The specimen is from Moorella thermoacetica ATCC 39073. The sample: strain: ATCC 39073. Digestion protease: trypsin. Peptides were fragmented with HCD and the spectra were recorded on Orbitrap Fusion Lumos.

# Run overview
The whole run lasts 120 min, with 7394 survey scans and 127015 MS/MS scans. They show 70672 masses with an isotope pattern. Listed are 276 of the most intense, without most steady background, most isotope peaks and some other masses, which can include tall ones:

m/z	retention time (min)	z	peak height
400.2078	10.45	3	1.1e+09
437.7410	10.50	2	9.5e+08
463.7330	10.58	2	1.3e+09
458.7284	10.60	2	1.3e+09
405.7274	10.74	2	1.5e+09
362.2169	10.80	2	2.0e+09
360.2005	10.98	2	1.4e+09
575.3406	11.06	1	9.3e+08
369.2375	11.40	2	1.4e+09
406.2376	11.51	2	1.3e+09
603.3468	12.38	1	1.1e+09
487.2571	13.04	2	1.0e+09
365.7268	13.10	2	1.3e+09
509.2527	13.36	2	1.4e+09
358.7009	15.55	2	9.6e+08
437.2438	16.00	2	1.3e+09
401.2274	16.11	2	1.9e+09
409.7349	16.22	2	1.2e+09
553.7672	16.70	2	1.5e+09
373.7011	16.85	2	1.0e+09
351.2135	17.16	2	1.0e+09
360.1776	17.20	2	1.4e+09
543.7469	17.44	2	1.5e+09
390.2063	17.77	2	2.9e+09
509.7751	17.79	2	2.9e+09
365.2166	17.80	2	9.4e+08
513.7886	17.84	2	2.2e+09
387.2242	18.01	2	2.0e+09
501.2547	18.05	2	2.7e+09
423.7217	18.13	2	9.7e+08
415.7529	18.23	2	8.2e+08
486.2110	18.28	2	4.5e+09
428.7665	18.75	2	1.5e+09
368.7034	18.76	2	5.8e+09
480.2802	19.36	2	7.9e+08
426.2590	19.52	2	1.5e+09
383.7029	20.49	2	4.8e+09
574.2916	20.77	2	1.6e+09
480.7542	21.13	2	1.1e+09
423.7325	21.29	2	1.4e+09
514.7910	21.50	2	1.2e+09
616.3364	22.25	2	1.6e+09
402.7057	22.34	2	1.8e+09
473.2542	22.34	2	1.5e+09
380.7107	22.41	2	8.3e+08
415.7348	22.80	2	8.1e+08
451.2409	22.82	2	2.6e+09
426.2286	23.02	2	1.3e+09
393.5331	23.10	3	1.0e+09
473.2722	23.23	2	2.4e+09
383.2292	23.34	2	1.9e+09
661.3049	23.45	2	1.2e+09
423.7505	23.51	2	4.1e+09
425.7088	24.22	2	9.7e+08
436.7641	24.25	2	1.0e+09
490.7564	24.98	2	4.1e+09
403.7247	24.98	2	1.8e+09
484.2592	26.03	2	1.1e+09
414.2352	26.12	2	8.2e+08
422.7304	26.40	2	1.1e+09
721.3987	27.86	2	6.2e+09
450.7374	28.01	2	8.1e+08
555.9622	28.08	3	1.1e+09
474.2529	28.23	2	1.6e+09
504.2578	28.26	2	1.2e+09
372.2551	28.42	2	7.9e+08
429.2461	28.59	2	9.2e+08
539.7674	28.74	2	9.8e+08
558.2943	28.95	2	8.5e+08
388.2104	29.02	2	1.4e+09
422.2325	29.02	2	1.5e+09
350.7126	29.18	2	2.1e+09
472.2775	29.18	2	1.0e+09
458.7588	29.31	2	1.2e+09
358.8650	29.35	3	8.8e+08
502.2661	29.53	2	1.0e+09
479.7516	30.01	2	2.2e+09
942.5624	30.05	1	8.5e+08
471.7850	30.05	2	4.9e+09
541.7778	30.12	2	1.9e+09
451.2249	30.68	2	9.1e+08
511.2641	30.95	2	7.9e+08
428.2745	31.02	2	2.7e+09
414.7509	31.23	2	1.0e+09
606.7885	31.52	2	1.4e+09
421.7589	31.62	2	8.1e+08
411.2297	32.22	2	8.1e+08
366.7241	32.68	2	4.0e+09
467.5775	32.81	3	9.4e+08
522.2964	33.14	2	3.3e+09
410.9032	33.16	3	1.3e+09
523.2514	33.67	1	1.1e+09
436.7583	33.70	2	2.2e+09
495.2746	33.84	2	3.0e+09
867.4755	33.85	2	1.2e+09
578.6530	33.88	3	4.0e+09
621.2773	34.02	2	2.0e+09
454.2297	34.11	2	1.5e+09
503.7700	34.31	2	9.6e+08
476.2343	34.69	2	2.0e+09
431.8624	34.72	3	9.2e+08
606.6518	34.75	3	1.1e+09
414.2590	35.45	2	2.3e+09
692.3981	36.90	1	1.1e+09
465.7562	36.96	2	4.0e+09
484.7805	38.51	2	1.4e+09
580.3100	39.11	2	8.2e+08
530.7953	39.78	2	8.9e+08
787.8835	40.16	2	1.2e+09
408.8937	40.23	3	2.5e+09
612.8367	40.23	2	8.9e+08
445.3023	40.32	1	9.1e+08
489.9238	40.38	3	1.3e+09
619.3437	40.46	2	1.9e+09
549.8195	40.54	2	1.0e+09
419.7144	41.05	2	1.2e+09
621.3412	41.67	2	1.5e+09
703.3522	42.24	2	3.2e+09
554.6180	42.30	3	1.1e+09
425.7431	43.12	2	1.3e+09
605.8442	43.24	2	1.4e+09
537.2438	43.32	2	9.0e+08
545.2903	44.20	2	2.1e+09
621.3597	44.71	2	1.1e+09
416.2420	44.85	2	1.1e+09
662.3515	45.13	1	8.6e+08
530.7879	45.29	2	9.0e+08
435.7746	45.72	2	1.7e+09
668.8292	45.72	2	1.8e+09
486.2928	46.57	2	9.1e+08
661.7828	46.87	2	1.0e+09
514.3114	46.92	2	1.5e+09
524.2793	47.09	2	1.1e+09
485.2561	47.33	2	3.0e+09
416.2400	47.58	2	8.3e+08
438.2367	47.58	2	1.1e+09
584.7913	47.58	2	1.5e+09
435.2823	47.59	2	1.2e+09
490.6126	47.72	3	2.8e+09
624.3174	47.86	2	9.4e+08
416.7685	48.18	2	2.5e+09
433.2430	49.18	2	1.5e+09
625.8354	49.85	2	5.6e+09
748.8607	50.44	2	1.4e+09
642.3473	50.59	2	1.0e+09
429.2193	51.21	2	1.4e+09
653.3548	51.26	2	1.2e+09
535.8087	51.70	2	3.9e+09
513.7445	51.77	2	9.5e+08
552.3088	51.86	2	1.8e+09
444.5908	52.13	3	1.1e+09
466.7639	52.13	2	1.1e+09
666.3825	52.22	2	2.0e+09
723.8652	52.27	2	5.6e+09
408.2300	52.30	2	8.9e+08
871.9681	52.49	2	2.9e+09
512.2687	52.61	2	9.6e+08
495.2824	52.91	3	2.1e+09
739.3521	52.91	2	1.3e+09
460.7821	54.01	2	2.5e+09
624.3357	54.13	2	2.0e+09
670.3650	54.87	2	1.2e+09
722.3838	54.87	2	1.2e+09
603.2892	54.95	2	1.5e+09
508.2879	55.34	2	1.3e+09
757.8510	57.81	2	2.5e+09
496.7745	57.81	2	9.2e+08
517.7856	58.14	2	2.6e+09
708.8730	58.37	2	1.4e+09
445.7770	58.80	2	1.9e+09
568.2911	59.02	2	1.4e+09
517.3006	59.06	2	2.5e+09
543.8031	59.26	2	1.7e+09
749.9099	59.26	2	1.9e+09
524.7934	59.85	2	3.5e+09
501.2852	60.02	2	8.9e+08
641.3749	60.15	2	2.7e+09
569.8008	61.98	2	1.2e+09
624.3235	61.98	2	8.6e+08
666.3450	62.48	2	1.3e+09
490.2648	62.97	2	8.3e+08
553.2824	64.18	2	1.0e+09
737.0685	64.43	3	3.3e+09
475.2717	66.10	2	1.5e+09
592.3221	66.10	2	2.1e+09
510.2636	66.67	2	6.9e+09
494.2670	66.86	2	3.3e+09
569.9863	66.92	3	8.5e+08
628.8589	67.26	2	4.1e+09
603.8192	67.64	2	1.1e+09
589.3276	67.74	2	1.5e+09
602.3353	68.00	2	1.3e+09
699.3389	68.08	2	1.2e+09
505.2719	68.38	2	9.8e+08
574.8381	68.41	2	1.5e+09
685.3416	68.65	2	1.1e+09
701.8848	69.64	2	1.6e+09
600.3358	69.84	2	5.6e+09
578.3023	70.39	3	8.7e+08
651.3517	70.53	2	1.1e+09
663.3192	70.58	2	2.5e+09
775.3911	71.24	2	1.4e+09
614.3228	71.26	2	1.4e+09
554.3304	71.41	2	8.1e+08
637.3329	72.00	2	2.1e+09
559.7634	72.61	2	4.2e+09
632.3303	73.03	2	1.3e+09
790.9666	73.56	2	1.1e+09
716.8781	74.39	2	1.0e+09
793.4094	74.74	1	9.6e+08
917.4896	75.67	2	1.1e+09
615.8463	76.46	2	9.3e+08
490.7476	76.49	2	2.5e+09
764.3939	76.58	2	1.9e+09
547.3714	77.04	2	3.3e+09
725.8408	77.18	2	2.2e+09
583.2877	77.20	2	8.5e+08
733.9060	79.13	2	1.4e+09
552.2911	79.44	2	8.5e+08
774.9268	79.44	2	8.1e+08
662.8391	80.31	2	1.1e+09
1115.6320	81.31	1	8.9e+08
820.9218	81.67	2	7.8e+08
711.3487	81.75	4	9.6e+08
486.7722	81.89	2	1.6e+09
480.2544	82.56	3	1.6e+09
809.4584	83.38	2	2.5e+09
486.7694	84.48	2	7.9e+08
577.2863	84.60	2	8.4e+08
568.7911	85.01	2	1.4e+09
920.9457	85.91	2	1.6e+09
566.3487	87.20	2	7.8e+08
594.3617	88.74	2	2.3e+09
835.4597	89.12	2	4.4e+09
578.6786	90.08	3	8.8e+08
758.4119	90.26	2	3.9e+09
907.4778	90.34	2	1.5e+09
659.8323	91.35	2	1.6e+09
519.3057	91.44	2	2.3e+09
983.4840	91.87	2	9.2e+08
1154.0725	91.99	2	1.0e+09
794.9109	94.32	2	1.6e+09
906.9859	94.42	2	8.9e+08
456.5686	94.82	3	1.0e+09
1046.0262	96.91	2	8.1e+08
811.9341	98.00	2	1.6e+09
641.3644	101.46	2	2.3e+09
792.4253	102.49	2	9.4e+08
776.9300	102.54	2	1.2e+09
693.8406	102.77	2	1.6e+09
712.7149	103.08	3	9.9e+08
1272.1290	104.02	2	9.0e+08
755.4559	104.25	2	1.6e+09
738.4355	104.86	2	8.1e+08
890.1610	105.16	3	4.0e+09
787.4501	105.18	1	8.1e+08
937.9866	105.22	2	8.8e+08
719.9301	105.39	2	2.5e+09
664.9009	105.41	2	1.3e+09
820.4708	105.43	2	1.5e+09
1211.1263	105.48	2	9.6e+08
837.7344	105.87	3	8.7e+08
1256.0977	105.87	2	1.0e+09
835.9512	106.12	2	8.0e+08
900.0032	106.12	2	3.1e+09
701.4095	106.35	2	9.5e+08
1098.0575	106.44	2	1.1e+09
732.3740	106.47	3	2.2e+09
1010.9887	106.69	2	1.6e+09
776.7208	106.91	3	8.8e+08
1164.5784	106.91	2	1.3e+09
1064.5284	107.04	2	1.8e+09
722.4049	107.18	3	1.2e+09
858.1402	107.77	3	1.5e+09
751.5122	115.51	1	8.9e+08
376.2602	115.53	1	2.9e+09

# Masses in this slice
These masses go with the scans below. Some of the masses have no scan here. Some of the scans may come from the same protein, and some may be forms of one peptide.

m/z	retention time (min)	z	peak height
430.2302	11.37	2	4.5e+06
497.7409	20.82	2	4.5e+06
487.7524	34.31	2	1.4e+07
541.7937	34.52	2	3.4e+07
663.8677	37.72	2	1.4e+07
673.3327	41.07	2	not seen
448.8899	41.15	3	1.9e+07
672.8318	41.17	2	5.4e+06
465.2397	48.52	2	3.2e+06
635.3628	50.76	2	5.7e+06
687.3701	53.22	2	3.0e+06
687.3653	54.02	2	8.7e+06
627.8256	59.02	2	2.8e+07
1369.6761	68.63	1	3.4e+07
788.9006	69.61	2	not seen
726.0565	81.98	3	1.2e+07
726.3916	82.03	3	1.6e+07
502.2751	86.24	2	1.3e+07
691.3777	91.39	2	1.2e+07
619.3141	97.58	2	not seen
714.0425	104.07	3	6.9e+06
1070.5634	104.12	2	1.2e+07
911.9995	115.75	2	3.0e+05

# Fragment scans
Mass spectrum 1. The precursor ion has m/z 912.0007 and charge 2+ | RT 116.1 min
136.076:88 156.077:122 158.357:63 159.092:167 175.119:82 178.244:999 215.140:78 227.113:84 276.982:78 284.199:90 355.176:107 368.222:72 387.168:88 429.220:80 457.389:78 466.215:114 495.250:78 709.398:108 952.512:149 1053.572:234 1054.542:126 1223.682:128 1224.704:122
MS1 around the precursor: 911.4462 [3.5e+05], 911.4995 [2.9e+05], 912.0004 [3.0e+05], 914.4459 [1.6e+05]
Matched peaks: none made
Suggested sequence: unassigned

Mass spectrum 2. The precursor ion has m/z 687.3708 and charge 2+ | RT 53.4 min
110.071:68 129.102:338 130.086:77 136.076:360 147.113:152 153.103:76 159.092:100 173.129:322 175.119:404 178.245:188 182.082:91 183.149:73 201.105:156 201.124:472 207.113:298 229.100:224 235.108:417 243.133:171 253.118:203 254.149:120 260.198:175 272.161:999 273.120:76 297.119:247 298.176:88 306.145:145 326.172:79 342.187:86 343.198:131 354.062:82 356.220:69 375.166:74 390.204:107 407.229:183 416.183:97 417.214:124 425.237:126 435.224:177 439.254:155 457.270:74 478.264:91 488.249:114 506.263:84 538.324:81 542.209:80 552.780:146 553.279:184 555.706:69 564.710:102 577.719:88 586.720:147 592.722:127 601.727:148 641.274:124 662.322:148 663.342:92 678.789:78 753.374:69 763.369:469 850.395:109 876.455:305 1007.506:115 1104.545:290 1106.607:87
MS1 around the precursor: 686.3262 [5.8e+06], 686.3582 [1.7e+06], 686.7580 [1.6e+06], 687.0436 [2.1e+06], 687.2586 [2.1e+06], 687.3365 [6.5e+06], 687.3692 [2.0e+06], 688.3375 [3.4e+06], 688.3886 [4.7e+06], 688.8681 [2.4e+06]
Matched peaks: y7 = 763.37; y1 = 175.12; y8 = 876.46; y10 = 1104.55; y10^2 iso1 = 553.28; y6 = 662.32; y10^2 = 552.78; b2-H2O = 153.10
Suggested sequence: LGVPMITGQTSNR (fairly confident)
Protein: DNA 3'-5' helicase (Moth_1918, Q2RH71)

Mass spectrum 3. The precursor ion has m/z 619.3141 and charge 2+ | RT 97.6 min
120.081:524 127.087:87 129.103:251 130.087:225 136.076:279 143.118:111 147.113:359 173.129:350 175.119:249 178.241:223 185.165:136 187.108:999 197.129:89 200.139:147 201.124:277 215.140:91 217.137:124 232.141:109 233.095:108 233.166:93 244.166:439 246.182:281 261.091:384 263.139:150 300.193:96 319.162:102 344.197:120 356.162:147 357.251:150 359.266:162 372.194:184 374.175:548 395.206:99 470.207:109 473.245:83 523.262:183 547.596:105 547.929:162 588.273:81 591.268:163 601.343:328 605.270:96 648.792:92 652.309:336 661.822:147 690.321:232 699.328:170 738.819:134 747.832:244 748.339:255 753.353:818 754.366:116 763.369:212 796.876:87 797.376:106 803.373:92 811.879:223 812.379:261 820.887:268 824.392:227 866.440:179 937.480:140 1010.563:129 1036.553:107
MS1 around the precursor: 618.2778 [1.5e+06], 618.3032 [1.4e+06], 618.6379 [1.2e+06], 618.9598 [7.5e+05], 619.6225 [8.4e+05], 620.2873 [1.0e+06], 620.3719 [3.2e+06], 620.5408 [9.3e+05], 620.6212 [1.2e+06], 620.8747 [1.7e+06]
Matched peaks: y6 = 753.35; imm F = 120.08; y5 = 652.31; imm Y = 136.08; y1 = 175.12; b3 = 372.19; y4 = 523.26; y7 = 866.44; a3 = 344.20; y3 = 395.21; a2 = 197.13
Suggested sequence: (pyro)-QLFLTEQGYR (confident)
Protein: DNA 3'-5' helicase (Moth_1918, Q2RH71)

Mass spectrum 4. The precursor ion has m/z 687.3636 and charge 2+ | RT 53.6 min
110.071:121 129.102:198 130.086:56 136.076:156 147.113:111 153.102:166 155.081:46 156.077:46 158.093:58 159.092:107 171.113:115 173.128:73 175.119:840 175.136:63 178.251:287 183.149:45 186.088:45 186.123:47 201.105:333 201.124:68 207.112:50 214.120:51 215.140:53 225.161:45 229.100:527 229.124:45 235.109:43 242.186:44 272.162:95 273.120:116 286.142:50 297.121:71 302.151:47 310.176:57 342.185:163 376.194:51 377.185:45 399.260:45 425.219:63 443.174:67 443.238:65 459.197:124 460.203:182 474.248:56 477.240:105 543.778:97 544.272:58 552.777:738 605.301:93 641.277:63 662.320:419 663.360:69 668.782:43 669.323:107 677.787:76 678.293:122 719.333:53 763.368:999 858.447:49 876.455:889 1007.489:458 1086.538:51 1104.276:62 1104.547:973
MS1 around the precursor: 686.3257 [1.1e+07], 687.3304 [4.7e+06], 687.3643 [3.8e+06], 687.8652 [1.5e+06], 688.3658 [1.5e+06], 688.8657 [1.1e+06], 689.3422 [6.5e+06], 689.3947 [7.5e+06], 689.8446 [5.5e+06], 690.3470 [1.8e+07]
Same precursor as scan 2 and at about the same time. Recurring here: scan 2's y1, y6, y7, y8, y10 and y10^2.
Matched peaks: y7 = 763.37; y10 = 1104.55; y8 = 876.46; y1 = 175.12; y10^2 = 552.78; internal PM = 229.10; y9 = 1007.49; y6 = 662.32; internal PM-CO = 201.11; b2-H2O = 153.10; internal PMI = 342.19; b2 = 171.11; y4 = 477.24; internal ITG = 272.16; y5 = 605.30; y1-NH3 = 158.09; internal IT = 215.14; y10-H2O = 1086.54; y3 = 376.19; y8-H2O = 858.45; internal GQ = 186.09; a3 = 242.19
Suggested sequence: LGVPMITGQTSNR (confident)
Protein: DNA 3'-5' helicase (Moth_1918, Q2RH71)

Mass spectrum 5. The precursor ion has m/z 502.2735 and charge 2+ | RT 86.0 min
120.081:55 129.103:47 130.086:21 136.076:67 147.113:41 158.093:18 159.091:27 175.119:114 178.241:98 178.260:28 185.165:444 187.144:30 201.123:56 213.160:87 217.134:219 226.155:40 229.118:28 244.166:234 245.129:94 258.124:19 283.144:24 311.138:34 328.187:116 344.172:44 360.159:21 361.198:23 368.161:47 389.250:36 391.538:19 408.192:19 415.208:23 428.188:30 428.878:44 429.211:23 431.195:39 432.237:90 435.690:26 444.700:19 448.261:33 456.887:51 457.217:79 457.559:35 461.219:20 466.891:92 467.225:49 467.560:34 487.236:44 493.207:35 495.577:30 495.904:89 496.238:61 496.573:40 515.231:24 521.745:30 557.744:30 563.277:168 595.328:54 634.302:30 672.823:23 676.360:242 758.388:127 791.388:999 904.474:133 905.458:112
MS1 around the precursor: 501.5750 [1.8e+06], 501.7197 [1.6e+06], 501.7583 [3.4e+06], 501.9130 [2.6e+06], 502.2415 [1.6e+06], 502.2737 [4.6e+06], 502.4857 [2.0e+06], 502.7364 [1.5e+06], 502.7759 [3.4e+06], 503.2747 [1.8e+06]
Matched peaks: y6 = 791.39; a2 = 185.17; y5 = 676.36; y4 = 563.28; y7 = 904.47; b3 = 328.19; y1 = 175.12; y3 = 432.24; b2 = 213.16; internal ID-CO = 201.12; y2-NH3 = 344.17; internal DLMA = 431.20; internal ID = 229.12; imm W = 159.09; y3-NH3 = 415.21; y2 = 361.20; internal DLM = 360.16; internal AW = 258.12; y1-NH3 = 158.09
Suggested sequence: VIDLMAWR (confident)
Protein: DNA 3'-5' helicase (Moth_1918, Q2RH71)

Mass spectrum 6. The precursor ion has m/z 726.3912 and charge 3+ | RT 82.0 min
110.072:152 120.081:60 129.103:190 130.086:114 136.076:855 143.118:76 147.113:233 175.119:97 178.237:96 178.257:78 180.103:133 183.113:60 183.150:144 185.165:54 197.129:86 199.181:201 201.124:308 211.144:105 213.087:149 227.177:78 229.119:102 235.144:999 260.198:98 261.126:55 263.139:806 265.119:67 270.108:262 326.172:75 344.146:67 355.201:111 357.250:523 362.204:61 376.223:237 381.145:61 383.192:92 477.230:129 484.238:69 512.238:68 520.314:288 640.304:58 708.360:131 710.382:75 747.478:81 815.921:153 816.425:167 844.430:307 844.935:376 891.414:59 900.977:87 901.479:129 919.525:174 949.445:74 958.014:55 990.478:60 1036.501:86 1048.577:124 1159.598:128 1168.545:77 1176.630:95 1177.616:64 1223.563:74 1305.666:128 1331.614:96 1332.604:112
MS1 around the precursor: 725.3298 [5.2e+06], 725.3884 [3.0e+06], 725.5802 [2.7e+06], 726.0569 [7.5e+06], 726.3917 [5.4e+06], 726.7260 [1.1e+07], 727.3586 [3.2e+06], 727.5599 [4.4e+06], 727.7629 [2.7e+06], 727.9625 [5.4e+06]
Matched peaks: a2 = 235.14; imm Y = 136.08; b2 = 263.14; y3 = 357.25; y15^2 iso1 = 844.94; internal DL-CO = 201.12; y15^2 = 844.43; y4 = 520.31; internal GPD = 270.11; b3 = 376.22; y1 = 147.11; internal II-CO = 199.18; y1-H2O = 129.10; y8 = 919.53; y14^2 iso1 = 816.43; y14^2 = 815.92; internal PD = 213.09; internal PL-CO = 183.15; y16^2 iso1 = 901.48; y10-NH3 = 1159.60; y11 = 1305.67; y9 = 1048.58; y1-NH3 = 130.09; internal PL = 211.14; internal DL = 229.12; y2 = 260.20; y10 = 1176.63; internal IGPD = 383.19; y16^2 = 900.98; y6 = 747.48; internal II = 227.18; internal PDL = 326.17; internal YP = 261.13
Suggested sequence: YVIIGPDLEQEGDKVYPLK selected as M+1 (confident)
Protein: DNA 3'-5' helicase (Moth_1918, Q2RH71)

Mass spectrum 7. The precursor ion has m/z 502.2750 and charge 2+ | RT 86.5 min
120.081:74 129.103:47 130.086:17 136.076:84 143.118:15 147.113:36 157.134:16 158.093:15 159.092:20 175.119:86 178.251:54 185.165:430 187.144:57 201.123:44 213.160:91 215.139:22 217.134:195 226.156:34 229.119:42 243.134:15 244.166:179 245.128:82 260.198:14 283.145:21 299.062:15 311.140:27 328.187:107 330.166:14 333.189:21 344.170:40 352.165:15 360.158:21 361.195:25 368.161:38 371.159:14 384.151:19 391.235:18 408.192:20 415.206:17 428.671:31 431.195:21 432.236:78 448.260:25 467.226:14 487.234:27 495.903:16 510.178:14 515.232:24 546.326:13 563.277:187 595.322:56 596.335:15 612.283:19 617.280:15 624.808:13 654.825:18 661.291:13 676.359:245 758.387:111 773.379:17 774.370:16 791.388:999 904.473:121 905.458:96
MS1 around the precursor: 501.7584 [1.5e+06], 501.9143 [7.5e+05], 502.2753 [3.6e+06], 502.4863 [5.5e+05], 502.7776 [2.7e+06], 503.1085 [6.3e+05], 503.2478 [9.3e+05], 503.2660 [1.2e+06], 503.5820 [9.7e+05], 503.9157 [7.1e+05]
Same precursor as scan 5. Shared peaks include scan 5's b3, y1, y2, y3, y4, y5, y6 and y7.
Matched peaks: y6 = 791.39; a2 = 185.17; y5 = 676.36; y4 = 563.28; y7 = 904.47; b3 = 328.19; b2 = 213.16; y1 = 175.12; y3 = 432.24; internal ID-CO = 201.12; internal ID = 229.12; y2-NH3 = 344.17; y2 = 361.20; internal DLMA = 431.20; internal DLM = 360.16; imm W = 159.09; y6-H2O = 773.38; y3-NH3 = 415.21; y1-NH3 = 158.09
Suggested sequence: VIDLMAWR (confident)
Protein: DNA 3'-5' helicase (Moth_1918, Q2RH71)

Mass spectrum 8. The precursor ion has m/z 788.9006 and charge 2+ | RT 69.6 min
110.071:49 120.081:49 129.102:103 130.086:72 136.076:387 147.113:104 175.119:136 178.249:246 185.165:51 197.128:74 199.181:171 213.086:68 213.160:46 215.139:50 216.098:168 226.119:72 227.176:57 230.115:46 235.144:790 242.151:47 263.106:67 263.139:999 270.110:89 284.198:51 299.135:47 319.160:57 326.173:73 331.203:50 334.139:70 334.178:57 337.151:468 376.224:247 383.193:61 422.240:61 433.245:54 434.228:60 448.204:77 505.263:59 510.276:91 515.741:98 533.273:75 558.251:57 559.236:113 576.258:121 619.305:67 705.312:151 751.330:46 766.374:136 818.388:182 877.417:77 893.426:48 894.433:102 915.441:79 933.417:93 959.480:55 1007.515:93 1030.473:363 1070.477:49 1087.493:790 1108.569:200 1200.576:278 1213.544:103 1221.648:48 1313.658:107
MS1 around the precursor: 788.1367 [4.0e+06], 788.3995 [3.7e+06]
Matched peaks: b2 = 263.14; a2 = 235.14; y10 = 1087.49; imm Y = 136.08; y9 = 1030.47; y11 = 1200.58; b3 = 376.22; y7 = 818.39; internal II-CO = 199.18; y6 = 705.31; y5 = 576.26; y5-NH3 = 559.24; y12 = 1313.66; y1 = 147.11; y1-H2O = 129.10; y9^2 = 515.74; y8 = 933.42; internal GPD = 270.11; y4 = 448.20; internal PDL = 326.17; y1-NH3 = 130.09; internal PD = 213.09; internal IGPD = 383.19; y5-H2O = 558.25; y3 = 319.16; internal II = 227.18; internal VI-CO = 185.17; internal IIG = 284.20; internal VI = 213.16
Suggested sequence: YVIIGPDLEQEGDK selected as M+1 (confident)
Protein: DNA 3'-5' helicase (Moth_1918, Q2RH71)

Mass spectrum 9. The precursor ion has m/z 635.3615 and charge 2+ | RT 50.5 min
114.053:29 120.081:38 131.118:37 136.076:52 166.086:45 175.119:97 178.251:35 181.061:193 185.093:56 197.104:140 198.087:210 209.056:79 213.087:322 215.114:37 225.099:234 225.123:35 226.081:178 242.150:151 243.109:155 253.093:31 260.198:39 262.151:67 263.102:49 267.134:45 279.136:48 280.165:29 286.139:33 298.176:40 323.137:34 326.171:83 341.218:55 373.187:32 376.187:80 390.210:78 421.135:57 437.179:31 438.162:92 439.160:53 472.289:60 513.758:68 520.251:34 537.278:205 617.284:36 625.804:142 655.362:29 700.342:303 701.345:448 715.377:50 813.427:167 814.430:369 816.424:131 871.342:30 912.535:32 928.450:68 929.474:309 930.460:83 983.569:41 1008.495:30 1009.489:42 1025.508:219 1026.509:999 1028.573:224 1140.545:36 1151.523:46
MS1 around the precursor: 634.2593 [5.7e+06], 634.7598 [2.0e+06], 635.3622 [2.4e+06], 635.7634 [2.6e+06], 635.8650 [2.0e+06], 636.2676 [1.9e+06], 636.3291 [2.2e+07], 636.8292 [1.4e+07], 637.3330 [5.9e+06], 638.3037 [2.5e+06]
Matched peaks: y9 = 1028.57; b2 = 242.15; y7 = 816.42; y1 = 175.12; y2 = 262.15; y4 = 472.29; b3 = 341.22; y6 = 715.38; b2-NH3 = 225.12
Suggested sequence: LQVLTNEPLSR (fairly confident)
Protein: UDP-N-acetylenolpyruvoylglucosamine reductase (murB, Q2RK77)

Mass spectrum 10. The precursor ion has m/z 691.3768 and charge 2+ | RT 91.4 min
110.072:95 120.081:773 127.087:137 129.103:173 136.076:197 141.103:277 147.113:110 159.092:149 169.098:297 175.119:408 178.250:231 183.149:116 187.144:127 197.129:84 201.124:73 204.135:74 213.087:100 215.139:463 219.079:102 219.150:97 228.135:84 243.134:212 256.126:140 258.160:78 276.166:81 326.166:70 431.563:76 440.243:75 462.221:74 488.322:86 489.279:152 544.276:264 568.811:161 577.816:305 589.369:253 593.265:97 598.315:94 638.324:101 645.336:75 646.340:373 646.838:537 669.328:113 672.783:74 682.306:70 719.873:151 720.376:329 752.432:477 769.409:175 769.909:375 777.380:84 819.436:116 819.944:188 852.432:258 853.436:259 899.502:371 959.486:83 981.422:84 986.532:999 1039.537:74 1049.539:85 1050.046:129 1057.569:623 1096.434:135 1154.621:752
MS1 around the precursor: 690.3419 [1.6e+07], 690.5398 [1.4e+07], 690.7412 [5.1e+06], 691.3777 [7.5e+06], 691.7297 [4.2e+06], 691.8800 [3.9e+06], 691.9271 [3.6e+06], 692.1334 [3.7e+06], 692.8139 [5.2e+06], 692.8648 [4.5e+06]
Matched peaks: y8 = 986.53; imm F = 120.08; y10 = 1154.62; y9 = 1057.57; y6 = 752.43; internal TL = 215.14; y1 = 175.12; y7 = 899.50; y10^2 = 577.82; internal PA = 169.10; internal PA-CO = 141.10; y5 = 589.37; imm Y = 136.08; y10-H2O^2 = 568.81; internal TL-CO = 187.14; y4 = 488.32; b3 = 228.14; internal TL-H2O = 197.13; y2 = 276.17; y2-H2O = 258.16; internal VT = 201.12
Suggested sequence: GGLPASFYTLVTR (confident)
Protein: DNA 3'-5' helicase (Moth_1918, Q2RH71)

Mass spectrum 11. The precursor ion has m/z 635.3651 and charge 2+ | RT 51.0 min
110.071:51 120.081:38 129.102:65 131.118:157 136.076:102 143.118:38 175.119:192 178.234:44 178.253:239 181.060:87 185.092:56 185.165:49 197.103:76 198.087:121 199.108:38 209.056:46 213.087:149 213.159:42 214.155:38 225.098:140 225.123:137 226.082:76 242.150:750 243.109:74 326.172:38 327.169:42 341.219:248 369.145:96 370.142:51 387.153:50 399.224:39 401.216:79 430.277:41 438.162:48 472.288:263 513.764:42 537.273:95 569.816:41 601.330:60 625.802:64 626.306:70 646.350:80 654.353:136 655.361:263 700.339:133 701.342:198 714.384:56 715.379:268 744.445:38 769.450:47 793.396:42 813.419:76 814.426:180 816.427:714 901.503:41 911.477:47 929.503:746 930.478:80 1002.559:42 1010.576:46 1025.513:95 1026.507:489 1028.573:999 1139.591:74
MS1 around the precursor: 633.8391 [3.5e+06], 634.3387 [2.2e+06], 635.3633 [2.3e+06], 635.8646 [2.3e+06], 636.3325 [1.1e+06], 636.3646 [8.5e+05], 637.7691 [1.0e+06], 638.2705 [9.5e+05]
Same precursor as scan 9 and at about the same time. Shared peaks include scan 9's b2, b3, y1, y4, y6, y7 and y9.
Matched peaks: y9 = 1028.57; b2 = 242.15; y8 = 929.50; y7 = 816.43; y6 = 715.38; y4 = 472.29; b3 = 341.22; y1 = 175.12; b2-NH3 = 225.12; y5 = 601.33; internal VL-CO = 185.17; internal VL = 213.16; y10-H2O^2 = 569.82; a2 = 214.16
Suggested sequence: LQVLTNEPLSR (confident)
Protein: UDP-N-acetylenolpyruvoylglucosamine reductase (murB, Q2RK77)

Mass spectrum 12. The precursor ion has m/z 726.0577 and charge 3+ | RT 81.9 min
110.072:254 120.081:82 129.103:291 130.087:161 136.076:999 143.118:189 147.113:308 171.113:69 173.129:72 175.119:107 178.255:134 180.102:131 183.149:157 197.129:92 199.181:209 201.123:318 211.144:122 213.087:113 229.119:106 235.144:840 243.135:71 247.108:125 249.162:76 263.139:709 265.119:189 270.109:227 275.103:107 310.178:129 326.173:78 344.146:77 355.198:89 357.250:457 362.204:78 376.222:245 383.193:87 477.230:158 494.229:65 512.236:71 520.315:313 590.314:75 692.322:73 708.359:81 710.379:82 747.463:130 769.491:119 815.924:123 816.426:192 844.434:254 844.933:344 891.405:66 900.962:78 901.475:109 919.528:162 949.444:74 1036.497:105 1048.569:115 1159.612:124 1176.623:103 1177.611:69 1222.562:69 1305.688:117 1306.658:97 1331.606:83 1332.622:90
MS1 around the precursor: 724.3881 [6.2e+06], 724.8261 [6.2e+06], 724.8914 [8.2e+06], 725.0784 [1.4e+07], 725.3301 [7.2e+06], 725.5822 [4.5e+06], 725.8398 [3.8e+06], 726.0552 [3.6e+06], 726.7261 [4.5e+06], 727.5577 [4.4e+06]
Matched peaks: imm Y = 136.08; a2 = 235.14; b2 = 263.14; y3 = 357.25; y15^2 iso1 = 844.93; y4 = 520.32; y1 = 147.11; y1-H2O = 129.10; y15^2 = 844.43; b3 = 376.22; internal GPD = 270.11; y14^2 iso1 = 816.43; internal IG-CO = 143.12; y8 = 919.53; y1-NH3 = 130.09; internal PL-CO = 183.15; y10-NH3 = 1159.61; y14^2 = 815.92; internal PL = 211.14; y11 = 1305.69; y9 = 1048.57; internal PD = 213.09; y10 = 1176.62; internal IGPD = 383.19; internal PDL = 326.17; y16^2 = 900.96; internal LE = 243.14; internal IG = 171.11
Suggested sequence: YVIIGPDLEQEGDKVYPLK (confident)
Protein: DNA 3'-5' helicase (Moth_1918, Q2RH71)
Likely co-fragmented peptide: DLDASDMLIDGASK (2+), giving b2 = 229.12; b3 = 344.15; y4 = 362.20; y5 = 477.23; y6 = 590.31; y10 = 1036.50; y12 = 1222.56

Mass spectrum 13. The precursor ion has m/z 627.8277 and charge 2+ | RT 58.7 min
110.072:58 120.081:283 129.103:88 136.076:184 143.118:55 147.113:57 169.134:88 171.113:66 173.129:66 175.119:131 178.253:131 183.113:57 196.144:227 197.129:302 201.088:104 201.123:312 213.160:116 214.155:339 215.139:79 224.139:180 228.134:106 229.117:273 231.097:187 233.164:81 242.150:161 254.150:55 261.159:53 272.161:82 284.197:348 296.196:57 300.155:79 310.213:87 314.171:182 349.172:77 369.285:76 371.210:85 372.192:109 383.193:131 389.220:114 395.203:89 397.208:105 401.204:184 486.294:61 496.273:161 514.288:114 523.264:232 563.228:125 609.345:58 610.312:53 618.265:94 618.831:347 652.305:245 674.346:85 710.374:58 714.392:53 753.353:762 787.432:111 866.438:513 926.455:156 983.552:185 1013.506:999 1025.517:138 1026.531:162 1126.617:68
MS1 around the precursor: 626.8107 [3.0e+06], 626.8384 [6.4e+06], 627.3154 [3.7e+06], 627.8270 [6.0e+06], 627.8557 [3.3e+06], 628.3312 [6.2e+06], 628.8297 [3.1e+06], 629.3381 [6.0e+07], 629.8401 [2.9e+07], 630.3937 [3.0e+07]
Relative to scan 3, this peptide measures about 17.03 Da heavier. Shared peaks include that scan's y1, y3, y4, y5, y6 and y7. Shifted by that mass: scan 3's b3 to 389.22.
Matched peaks: y8 = 1013.51; y6 = 753.35; y7 = 866.44; a2 = 214.16; internal LT-H2O = 197.13; imm F = 120.08; y5 = 652.31; y4 = 523.26; internal TE = 231.10; imm Y = 136.08; b2-H2O = 224.14; b2 = 242.15; y1 = 175.12; b3 = 389.22; b3-NH3 = 372.19; y3 = 395.20; b3-H2O = 371.21; internal LF-CO = 233.16; internal LT = 215.14; internal LF = 261.16
Suggested sequence: QLFLTEQGYR (confident)
Protein: DNA 3'-5' helicase (Moth_1918, Q2RH71)

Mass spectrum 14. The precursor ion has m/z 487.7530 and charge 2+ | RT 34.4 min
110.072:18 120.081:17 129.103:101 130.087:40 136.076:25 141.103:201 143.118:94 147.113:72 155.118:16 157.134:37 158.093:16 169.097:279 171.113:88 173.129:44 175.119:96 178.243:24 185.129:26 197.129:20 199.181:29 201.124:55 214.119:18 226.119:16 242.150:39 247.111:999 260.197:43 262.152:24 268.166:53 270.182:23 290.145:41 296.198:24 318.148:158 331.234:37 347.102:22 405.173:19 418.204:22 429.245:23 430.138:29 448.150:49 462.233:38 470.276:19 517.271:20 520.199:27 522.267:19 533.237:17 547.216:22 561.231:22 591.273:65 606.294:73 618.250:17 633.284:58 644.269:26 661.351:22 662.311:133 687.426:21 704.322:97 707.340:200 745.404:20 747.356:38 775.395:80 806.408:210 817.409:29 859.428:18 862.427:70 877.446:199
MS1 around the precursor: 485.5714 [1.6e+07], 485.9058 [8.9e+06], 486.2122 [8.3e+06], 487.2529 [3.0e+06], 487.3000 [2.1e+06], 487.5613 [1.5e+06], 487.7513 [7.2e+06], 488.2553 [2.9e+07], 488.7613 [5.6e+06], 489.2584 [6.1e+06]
Matched peaks: y5 = 662.31; y1 = 175.12; y6 = 775.40; y2 = 290.15; y1-NH3 = 158.09
Suggested sequence: QAIEDKDR (tentative)
Protein: LexA repressor (lexA_3, A0AAC9HJ27, Neomoorella thermoacetica), if the peptide is right

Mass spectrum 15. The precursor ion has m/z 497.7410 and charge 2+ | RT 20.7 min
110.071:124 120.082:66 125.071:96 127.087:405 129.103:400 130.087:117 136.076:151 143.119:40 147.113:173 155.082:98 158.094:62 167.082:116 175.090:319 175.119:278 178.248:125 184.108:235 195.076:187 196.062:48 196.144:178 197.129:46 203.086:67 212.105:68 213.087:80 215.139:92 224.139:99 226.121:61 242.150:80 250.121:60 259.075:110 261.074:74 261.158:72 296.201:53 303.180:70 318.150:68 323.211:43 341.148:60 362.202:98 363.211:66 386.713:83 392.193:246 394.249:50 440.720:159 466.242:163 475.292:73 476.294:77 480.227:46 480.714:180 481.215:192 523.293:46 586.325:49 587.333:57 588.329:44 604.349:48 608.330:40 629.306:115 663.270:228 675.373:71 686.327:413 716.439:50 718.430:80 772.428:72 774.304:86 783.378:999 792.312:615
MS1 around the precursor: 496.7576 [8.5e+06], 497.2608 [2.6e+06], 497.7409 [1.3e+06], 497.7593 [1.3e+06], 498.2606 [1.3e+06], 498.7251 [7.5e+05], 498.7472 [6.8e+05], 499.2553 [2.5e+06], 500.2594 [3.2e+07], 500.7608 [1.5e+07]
Matched peaks: y7 = 783.38; y6 = 686.33; y1 = 175.12; y7^2 = 392.19; a2 = 184.11; b2-NH3 = 195.08; y4 = 466.24; y8^2 = 440.72; imm Y = 136.08; y5 = 629.31; y3 = 303.18; b2 = 212.11; y1-NH3 = 158.09
Suggested sequence: NPPGYYAGR (confident)
Protein: UDP-N-acetylenolpyruvoylglucosamine reductase (murB, Q2RK77)

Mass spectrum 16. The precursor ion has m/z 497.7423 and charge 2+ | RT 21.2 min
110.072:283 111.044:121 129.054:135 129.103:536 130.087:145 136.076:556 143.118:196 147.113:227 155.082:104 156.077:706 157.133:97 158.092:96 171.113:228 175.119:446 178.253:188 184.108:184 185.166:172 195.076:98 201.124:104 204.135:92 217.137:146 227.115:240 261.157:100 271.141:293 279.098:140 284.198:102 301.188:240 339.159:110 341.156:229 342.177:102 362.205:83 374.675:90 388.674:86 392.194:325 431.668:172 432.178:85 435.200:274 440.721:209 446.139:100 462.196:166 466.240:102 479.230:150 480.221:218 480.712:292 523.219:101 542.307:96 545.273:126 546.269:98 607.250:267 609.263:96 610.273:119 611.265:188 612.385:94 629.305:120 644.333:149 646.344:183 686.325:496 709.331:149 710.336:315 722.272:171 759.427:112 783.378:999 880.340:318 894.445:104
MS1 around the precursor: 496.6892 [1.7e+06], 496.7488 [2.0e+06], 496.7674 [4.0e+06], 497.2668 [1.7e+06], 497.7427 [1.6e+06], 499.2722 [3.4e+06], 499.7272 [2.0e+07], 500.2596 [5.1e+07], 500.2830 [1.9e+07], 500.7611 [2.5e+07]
The same precursor as scan 15. Recurring here: that scan's y1, y4, y5, y6, y7, y7^2 and y8^2.
Matched peaks: y7 = 783.38; imm Y = 136.08; y6 = 686.33; y1 = 175.12; y7^2 = 392.19; y8^2 = 440.72; a2 = 184.11; y5 = 629.31; y4 = 466.24; b2-NH3 = 195.08; y1-NH3 = 158.09; internal PGYYAG = 609.26
Suggested sequence: NPPGYYAGR (confident)
Protein: UDP-N-acetylenolpyruvoylglucosamine reductase (murB, Q2RK77)

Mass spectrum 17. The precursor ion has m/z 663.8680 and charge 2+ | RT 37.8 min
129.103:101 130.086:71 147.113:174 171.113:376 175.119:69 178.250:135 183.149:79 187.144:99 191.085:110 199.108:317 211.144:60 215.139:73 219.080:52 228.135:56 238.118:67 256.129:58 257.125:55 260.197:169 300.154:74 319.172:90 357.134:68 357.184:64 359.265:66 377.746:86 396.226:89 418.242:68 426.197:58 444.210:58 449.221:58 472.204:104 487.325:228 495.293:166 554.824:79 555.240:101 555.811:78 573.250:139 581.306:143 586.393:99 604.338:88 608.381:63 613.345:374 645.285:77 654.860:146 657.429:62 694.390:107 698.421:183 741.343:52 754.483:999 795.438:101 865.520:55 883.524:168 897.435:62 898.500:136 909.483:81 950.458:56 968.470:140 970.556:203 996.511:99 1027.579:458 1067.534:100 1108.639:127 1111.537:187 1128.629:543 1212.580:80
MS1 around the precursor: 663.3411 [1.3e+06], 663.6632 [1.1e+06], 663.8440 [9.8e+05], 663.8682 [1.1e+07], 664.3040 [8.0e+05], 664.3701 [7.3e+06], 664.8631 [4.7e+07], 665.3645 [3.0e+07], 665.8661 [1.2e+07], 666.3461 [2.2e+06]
Matched peaks: y8 = 754.48; y12 = 1128.63; y11 = 1027.58; a2 = 171.11; y13^2 = 613.35; b2 = 199.11; y5 = 487.33; y10 = 970.56; y1 = 147.11; y2 = 260.20; y9 = 883.52; internal PAVGAV = 495.29; precursor-H2O^2 = 654.86; b11 = 968.47; b6 = 573.25; internal PTGSE = 472.20; b6-H2O = 555.24; y1-H2O = 129.10; b12 = 1067.53; y6 = 586.39; internal PAVGA = 396.23; y13-H2O^2 = 604.34; y8^2 = 377.75; y12-H2O^2 = 555.81; b3 = 300.15; y1-NH3 = 130.09; internal PTG-H2O = 238.12; y3 = 359.27; b10 = 897.44; y7 = 657.43; b5-H2O = 426.20; b5 = 444.21; internal PTG = 256.13; internal AVG = 228.14; b11-H2O = 950.46; y9-H2O = 865.52; b8 = 741.34
Suggested sequence: TPTGSEPAVGAVIK (confident)
Protein: DNA 3'-5' helicase (Moth_1918, Q2RH71)

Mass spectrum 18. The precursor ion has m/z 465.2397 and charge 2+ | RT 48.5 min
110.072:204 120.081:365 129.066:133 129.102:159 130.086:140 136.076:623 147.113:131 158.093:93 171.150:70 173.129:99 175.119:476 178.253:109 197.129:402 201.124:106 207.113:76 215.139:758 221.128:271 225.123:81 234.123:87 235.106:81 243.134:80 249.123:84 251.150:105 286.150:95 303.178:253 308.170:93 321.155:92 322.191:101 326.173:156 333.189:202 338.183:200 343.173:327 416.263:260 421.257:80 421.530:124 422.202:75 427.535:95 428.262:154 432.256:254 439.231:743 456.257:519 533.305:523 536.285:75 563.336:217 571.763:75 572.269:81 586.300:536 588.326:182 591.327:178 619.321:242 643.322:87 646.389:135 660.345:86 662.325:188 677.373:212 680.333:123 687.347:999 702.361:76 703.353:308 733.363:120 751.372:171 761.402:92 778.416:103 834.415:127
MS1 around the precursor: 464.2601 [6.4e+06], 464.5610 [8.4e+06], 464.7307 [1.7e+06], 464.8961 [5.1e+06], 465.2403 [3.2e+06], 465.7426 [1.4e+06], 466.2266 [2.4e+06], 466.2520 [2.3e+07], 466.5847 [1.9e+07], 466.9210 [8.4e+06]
Matched peaks: y5 = 687.35; a2 = 215.14; y3 = 439.23; imm Y = 136.08; y4 = 586.30; y1 = 175.12; imm F = 120.08; y2 = 338.18; b3-H2O = 326.17; y1-NH3 = 158.09; y2-NH3 = 321.16; b2-H2O = 225.12; b2 = 243.13; y3-NH3 = 422.20
Suggested sequence: EITFTYR (fairly confident)
Protein: UDP-N-acetylenolpyruvoylglucosamine reductase (murB, Q2RK77)

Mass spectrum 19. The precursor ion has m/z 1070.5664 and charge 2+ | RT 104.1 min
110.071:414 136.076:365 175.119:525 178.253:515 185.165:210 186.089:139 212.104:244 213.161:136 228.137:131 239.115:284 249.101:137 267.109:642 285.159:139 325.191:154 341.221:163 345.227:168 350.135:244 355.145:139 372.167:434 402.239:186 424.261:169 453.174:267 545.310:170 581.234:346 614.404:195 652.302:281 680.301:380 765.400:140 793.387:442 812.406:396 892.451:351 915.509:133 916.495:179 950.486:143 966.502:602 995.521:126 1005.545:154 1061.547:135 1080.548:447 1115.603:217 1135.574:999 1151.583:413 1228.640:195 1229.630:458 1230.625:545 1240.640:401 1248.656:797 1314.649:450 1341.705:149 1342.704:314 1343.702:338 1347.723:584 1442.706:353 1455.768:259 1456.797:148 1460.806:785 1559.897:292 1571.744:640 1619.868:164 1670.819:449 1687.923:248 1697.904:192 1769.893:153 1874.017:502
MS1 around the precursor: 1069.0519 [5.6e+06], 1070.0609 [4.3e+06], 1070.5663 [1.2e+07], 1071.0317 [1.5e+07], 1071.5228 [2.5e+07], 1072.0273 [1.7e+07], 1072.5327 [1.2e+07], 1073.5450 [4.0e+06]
Matched peaks: y9 = 1135.57; y10 = 1248.66; y12 = 1460.81; b2 = 267.11; y11 = 1347.72; y10-H2O = 1230.63; y1 = 175.12; y16 = 1874.02; b7 = 793.39; imm H = 110.07; b6 = 680.30; imm Y = 136.08; b8 = 892.45; b5 = 581.23; y13 = 1559.90; a2 = 239.12; a6 = 652.30; b4 = 453.17; y14 = 1687.92; internal VL-CO = 185.17; y4 = 545.31; internal QVL = 341.22; b9 = 1005.55; y7 = 950.49; internal GQ = 186.09; b2-H2O = 249.10; internal VL = 213.16; precursor-H2O^2 = 1061.55; internal QV = 228.14
Suggested sequence: HEGEQVLVIGQYLEQLER (fairly confident)
Protein: DNA 3'-5' helicase (Moth_1918, Q2RH71)
Likely co-fragmented peptide: WGQVVEQYANPFFTEAVR (2+), giving y3 = 345.23; b3 = 372.17; y8 = 966.50; y9 = 1080.55; y10 = 1151.58; y11 = 1314.65; y12 = 1442.71; y13 = 1571.74; y14 = 1670.82; y15 = 1769.89

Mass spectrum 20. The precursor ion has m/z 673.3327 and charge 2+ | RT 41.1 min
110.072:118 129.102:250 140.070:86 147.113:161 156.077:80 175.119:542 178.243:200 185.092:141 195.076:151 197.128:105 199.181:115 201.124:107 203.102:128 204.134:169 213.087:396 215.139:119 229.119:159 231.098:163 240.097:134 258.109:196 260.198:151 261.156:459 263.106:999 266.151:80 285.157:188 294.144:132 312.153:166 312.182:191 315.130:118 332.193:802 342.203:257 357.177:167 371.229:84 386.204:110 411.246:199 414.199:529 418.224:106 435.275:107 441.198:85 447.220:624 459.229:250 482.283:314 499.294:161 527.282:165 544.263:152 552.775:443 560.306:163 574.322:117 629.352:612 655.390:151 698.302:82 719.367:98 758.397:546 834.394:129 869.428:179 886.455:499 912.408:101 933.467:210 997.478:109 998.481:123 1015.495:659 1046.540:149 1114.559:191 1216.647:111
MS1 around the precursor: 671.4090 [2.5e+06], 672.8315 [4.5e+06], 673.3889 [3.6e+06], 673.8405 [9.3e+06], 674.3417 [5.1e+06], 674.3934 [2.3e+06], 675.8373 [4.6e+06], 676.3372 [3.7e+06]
Matched peaks: y8 = 1015.50; y5 = 629.35; y6 = 758.40; y1 = 175.12; y7 = 886.46; b2-H2O = 213.09; y4 = 482.28; y3 = 411.25; y9 = 1114.56; y7-NH3 = 869.43; internal VEQ = 357.18; b3-H2O = 312.15; b2 = 231.10; a2 = 203.10; y8-H2O iso1 = 998.48; imm H = 110.07; y8-H2O = 997.48; b4-H2O = 441.20; b6-H2O = 698.30
Suggested sequence: ETVEQEFAVHR selected as M+1 (confident)
Protein: DNA 3'-5' helicase (Moth_1918, Q2RH71)

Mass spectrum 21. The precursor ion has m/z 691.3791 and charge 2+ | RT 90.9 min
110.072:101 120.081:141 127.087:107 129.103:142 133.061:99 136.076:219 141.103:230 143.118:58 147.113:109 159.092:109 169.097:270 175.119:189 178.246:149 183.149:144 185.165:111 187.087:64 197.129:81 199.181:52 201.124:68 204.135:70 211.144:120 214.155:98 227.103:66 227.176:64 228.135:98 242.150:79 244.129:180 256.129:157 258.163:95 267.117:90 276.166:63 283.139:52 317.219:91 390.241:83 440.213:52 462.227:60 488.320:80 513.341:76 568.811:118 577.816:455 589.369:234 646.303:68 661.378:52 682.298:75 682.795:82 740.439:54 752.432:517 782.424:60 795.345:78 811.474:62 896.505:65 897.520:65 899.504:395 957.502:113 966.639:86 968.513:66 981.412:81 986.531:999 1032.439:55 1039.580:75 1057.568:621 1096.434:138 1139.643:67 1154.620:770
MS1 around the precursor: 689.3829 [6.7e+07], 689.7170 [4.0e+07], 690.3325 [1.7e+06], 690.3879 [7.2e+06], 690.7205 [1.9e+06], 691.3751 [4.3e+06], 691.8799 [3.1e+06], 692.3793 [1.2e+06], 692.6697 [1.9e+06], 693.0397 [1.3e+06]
The same precursor as scan 10 and at about the same time. The peaks in common include that scan's y4, y5, y6, y7, y8, y9, y10 and y10^2.
Matched peaks: y8 = 986.53; y10 = 1154.62; y9 = 1057.57; y6 = 752.43; y10^2 = 577.82; y7 = 899.50; internal PA = 169.10; y5 = 589.37; internal PA-CO = 141.10; imm Y = 136.08; y1 = 175.12; internal PAS = 256.13; internal LP-CO = 183.15; imm F = 120.08; internal LP = 211.14; y10-H2O^2 = 568.81; b3 = 228.14; y4 = 488.32; internal VT = 201.12; y8-H2O = 968.51; y2 = 276.17
Suggested sequence: GGLPASFYTLVTR (confident)
Protein: DNA 3'-5' helicase (Moth_1918, Q2RH71)

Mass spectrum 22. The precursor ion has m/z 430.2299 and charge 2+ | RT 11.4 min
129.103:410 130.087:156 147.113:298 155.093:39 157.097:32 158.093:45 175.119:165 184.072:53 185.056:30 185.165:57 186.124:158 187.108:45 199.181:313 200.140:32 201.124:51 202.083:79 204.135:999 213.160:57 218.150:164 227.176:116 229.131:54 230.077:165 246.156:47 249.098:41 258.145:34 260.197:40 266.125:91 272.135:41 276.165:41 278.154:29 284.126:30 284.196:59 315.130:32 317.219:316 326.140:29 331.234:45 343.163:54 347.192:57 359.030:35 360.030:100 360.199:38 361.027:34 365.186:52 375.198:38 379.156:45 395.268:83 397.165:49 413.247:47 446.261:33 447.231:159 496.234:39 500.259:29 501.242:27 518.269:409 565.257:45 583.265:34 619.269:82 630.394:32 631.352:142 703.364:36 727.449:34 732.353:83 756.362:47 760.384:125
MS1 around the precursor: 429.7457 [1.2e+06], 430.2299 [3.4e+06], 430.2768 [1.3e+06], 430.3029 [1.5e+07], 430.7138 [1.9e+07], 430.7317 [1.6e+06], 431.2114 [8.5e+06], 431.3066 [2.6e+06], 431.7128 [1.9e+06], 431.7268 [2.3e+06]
Matched peaks: a2 = 129.10; y1 = 147.11; a3 = 186.12; y1-NH3 = 130.09; y8 = 760.38; y3 = 347.19; y7 = 703.36; y2-H2O = 258.15; y4 = 446.26; b2 = 157.10; internal GGAE = 315.13
Suggested sequence: VGGAEVAEK (confident)
Protein: UDP-N-acetylenolpyruvoylglucosamine reductase (murB, Q2RK77)
Likely co-fragmented peptide: NDIASANR (2+), giving y1 = 175.12; b2 = 230.08; b3 = 343.16; y3 = 360.20; y4 = 447.23; y5 = 518.27; y6 = 631.35

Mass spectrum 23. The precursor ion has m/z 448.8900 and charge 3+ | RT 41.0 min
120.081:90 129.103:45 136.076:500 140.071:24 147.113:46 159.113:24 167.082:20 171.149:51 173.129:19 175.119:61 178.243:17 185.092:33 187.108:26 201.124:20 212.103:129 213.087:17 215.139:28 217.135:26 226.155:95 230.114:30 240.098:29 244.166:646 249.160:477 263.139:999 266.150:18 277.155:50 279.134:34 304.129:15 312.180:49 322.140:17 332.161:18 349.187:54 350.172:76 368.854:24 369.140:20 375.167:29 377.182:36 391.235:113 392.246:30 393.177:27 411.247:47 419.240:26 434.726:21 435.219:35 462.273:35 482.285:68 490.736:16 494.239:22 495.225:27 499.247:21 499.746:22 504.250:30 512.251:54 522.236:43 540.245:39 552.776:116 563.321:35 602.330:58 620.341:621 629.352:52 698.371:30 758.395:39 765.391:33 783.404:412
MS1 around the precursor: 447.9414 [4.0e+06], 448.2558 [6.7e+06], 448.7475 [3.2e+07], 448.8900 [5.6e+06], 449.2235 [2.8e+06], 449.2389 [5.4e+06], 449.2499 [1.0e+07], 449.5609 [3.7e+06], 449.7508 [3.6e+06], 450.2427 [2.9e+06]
Matched peaks: imm F = 120.08; y4 = 482.29; y1 = 175.12; y5 = 629.35; y2 = 312.18; y3 = 411.25; y6 = 758.40; y7-NH3^2 = 435.22; y8-H2O^2 iso1 = 499.75; y8-H2O^2 = 499.25; y7-H2O^2 = 434.73; b2-H2O = 213.09
Suggested sequence: ETVEQEFAVHR (fairly confident)
Protein: DNA 3'-5' helicase (Moth_1918, Q2RH71)
Likely co-fragmented peptide: IYGTAFPK (2+), giving y1 = 147.11; y2 = 244.17; b2 = 277.16; y3 = 391.24; y4 = 462.27; y5 = 563.32; y6 = 620.34; y7 = 783.40

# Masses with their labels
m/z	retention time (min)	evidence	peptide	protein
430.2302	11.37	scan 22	VGGAEVAEK	murB
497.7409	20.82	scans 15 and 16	NPPGYYAGR	murB
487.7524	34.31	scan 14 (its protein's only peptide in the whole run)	QAIEDKDR (only a guess)	LexA repressor (A0AAC9HJ27), if the peptide is right (rests on one peptide)
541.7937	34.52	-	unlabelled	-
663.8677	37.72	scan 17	TPTGSEPAVGAVIK	DNA 3'-5' helicase (Q2RH71)
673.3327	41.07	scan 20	ETVEQEFAVHR selected as M+1	DNA 3'-5' helicase (Q2RH71)
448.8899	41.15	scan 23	ETVEQEFAVHR	DNA 3'-5' helicase (Q2RH71)
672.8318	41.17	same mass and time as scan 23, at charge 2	ETVEQEFAVHR	DNA 3'-5' helicase (Q2RH71)
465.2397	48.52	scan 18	EITFTYR	murB
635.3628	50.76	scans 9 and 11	LQVLTNEPLSR	murB
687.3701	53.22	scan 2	LGVPMITGQTSNR	DNA 3'-5' helicase (Q2RH71)
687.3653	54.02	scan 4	LGVPMITGQTSNR	DNA 3'-5' helicase (Q2RH71)
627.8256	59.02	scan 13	QLFLTEQGYR	DNA 3'-5' helicase (Q2RH71)
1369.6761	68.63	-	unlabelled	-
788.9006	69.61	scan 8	YVIIGPDLEQEGDK selected as M+1	DNA 3'-5' helicase (Q2RH71)
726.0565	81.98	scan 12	YVIIGPDLEQEGDKVYPLK	DNA 3'-5' helicase (Q2RH71)
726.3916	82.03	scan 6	YVIIGPDLEQEGDKVYPLK selected as M+1	DNA 3'-5' helicase (Q2RH71)
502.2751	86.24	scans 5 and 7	VIDLMAWR	DNA 3'-5' helicase (Q2RH71)
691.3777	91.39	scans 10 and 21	GGLPASFYTLVTR	DNA 3'-5' helicase (Q2RH71)
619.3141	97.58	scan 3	(pyro)-QLFLTEQGYR	DNA 3'-5' helicase (Q2RH71)
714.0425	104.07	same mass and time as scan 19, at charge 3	HEGEQVLVIGQYLEQLER	DNA 3'-5' helicase (Q2RH71)
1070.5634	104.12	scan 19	HEGEQVLVIGQYLEQLER	DNA 3'-5' helicase (Q2RH71)
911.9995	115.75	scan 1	unlabelled	-

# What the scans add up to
- Scans 2, 3, 4, 5, 6, 7, 8, 10, 12, 13, 17, 19, 20, 21 and 23: 9 peptides of DNA 3'-5' helicase (Moth_1918, Q2RH71). These scans cover residues 421-438, 443-455, 516-582 and 590-597 of its 602 residues.
- Scans 9, 11, 15, 16, 18 and 22: 4 peptides of UDP-N-acetylenolpyruvoylglucosamine reductase (murB, Q2RK77). These scans cover residues 16-26, 169-175, 228-236 and 248-256 of its 302 residues.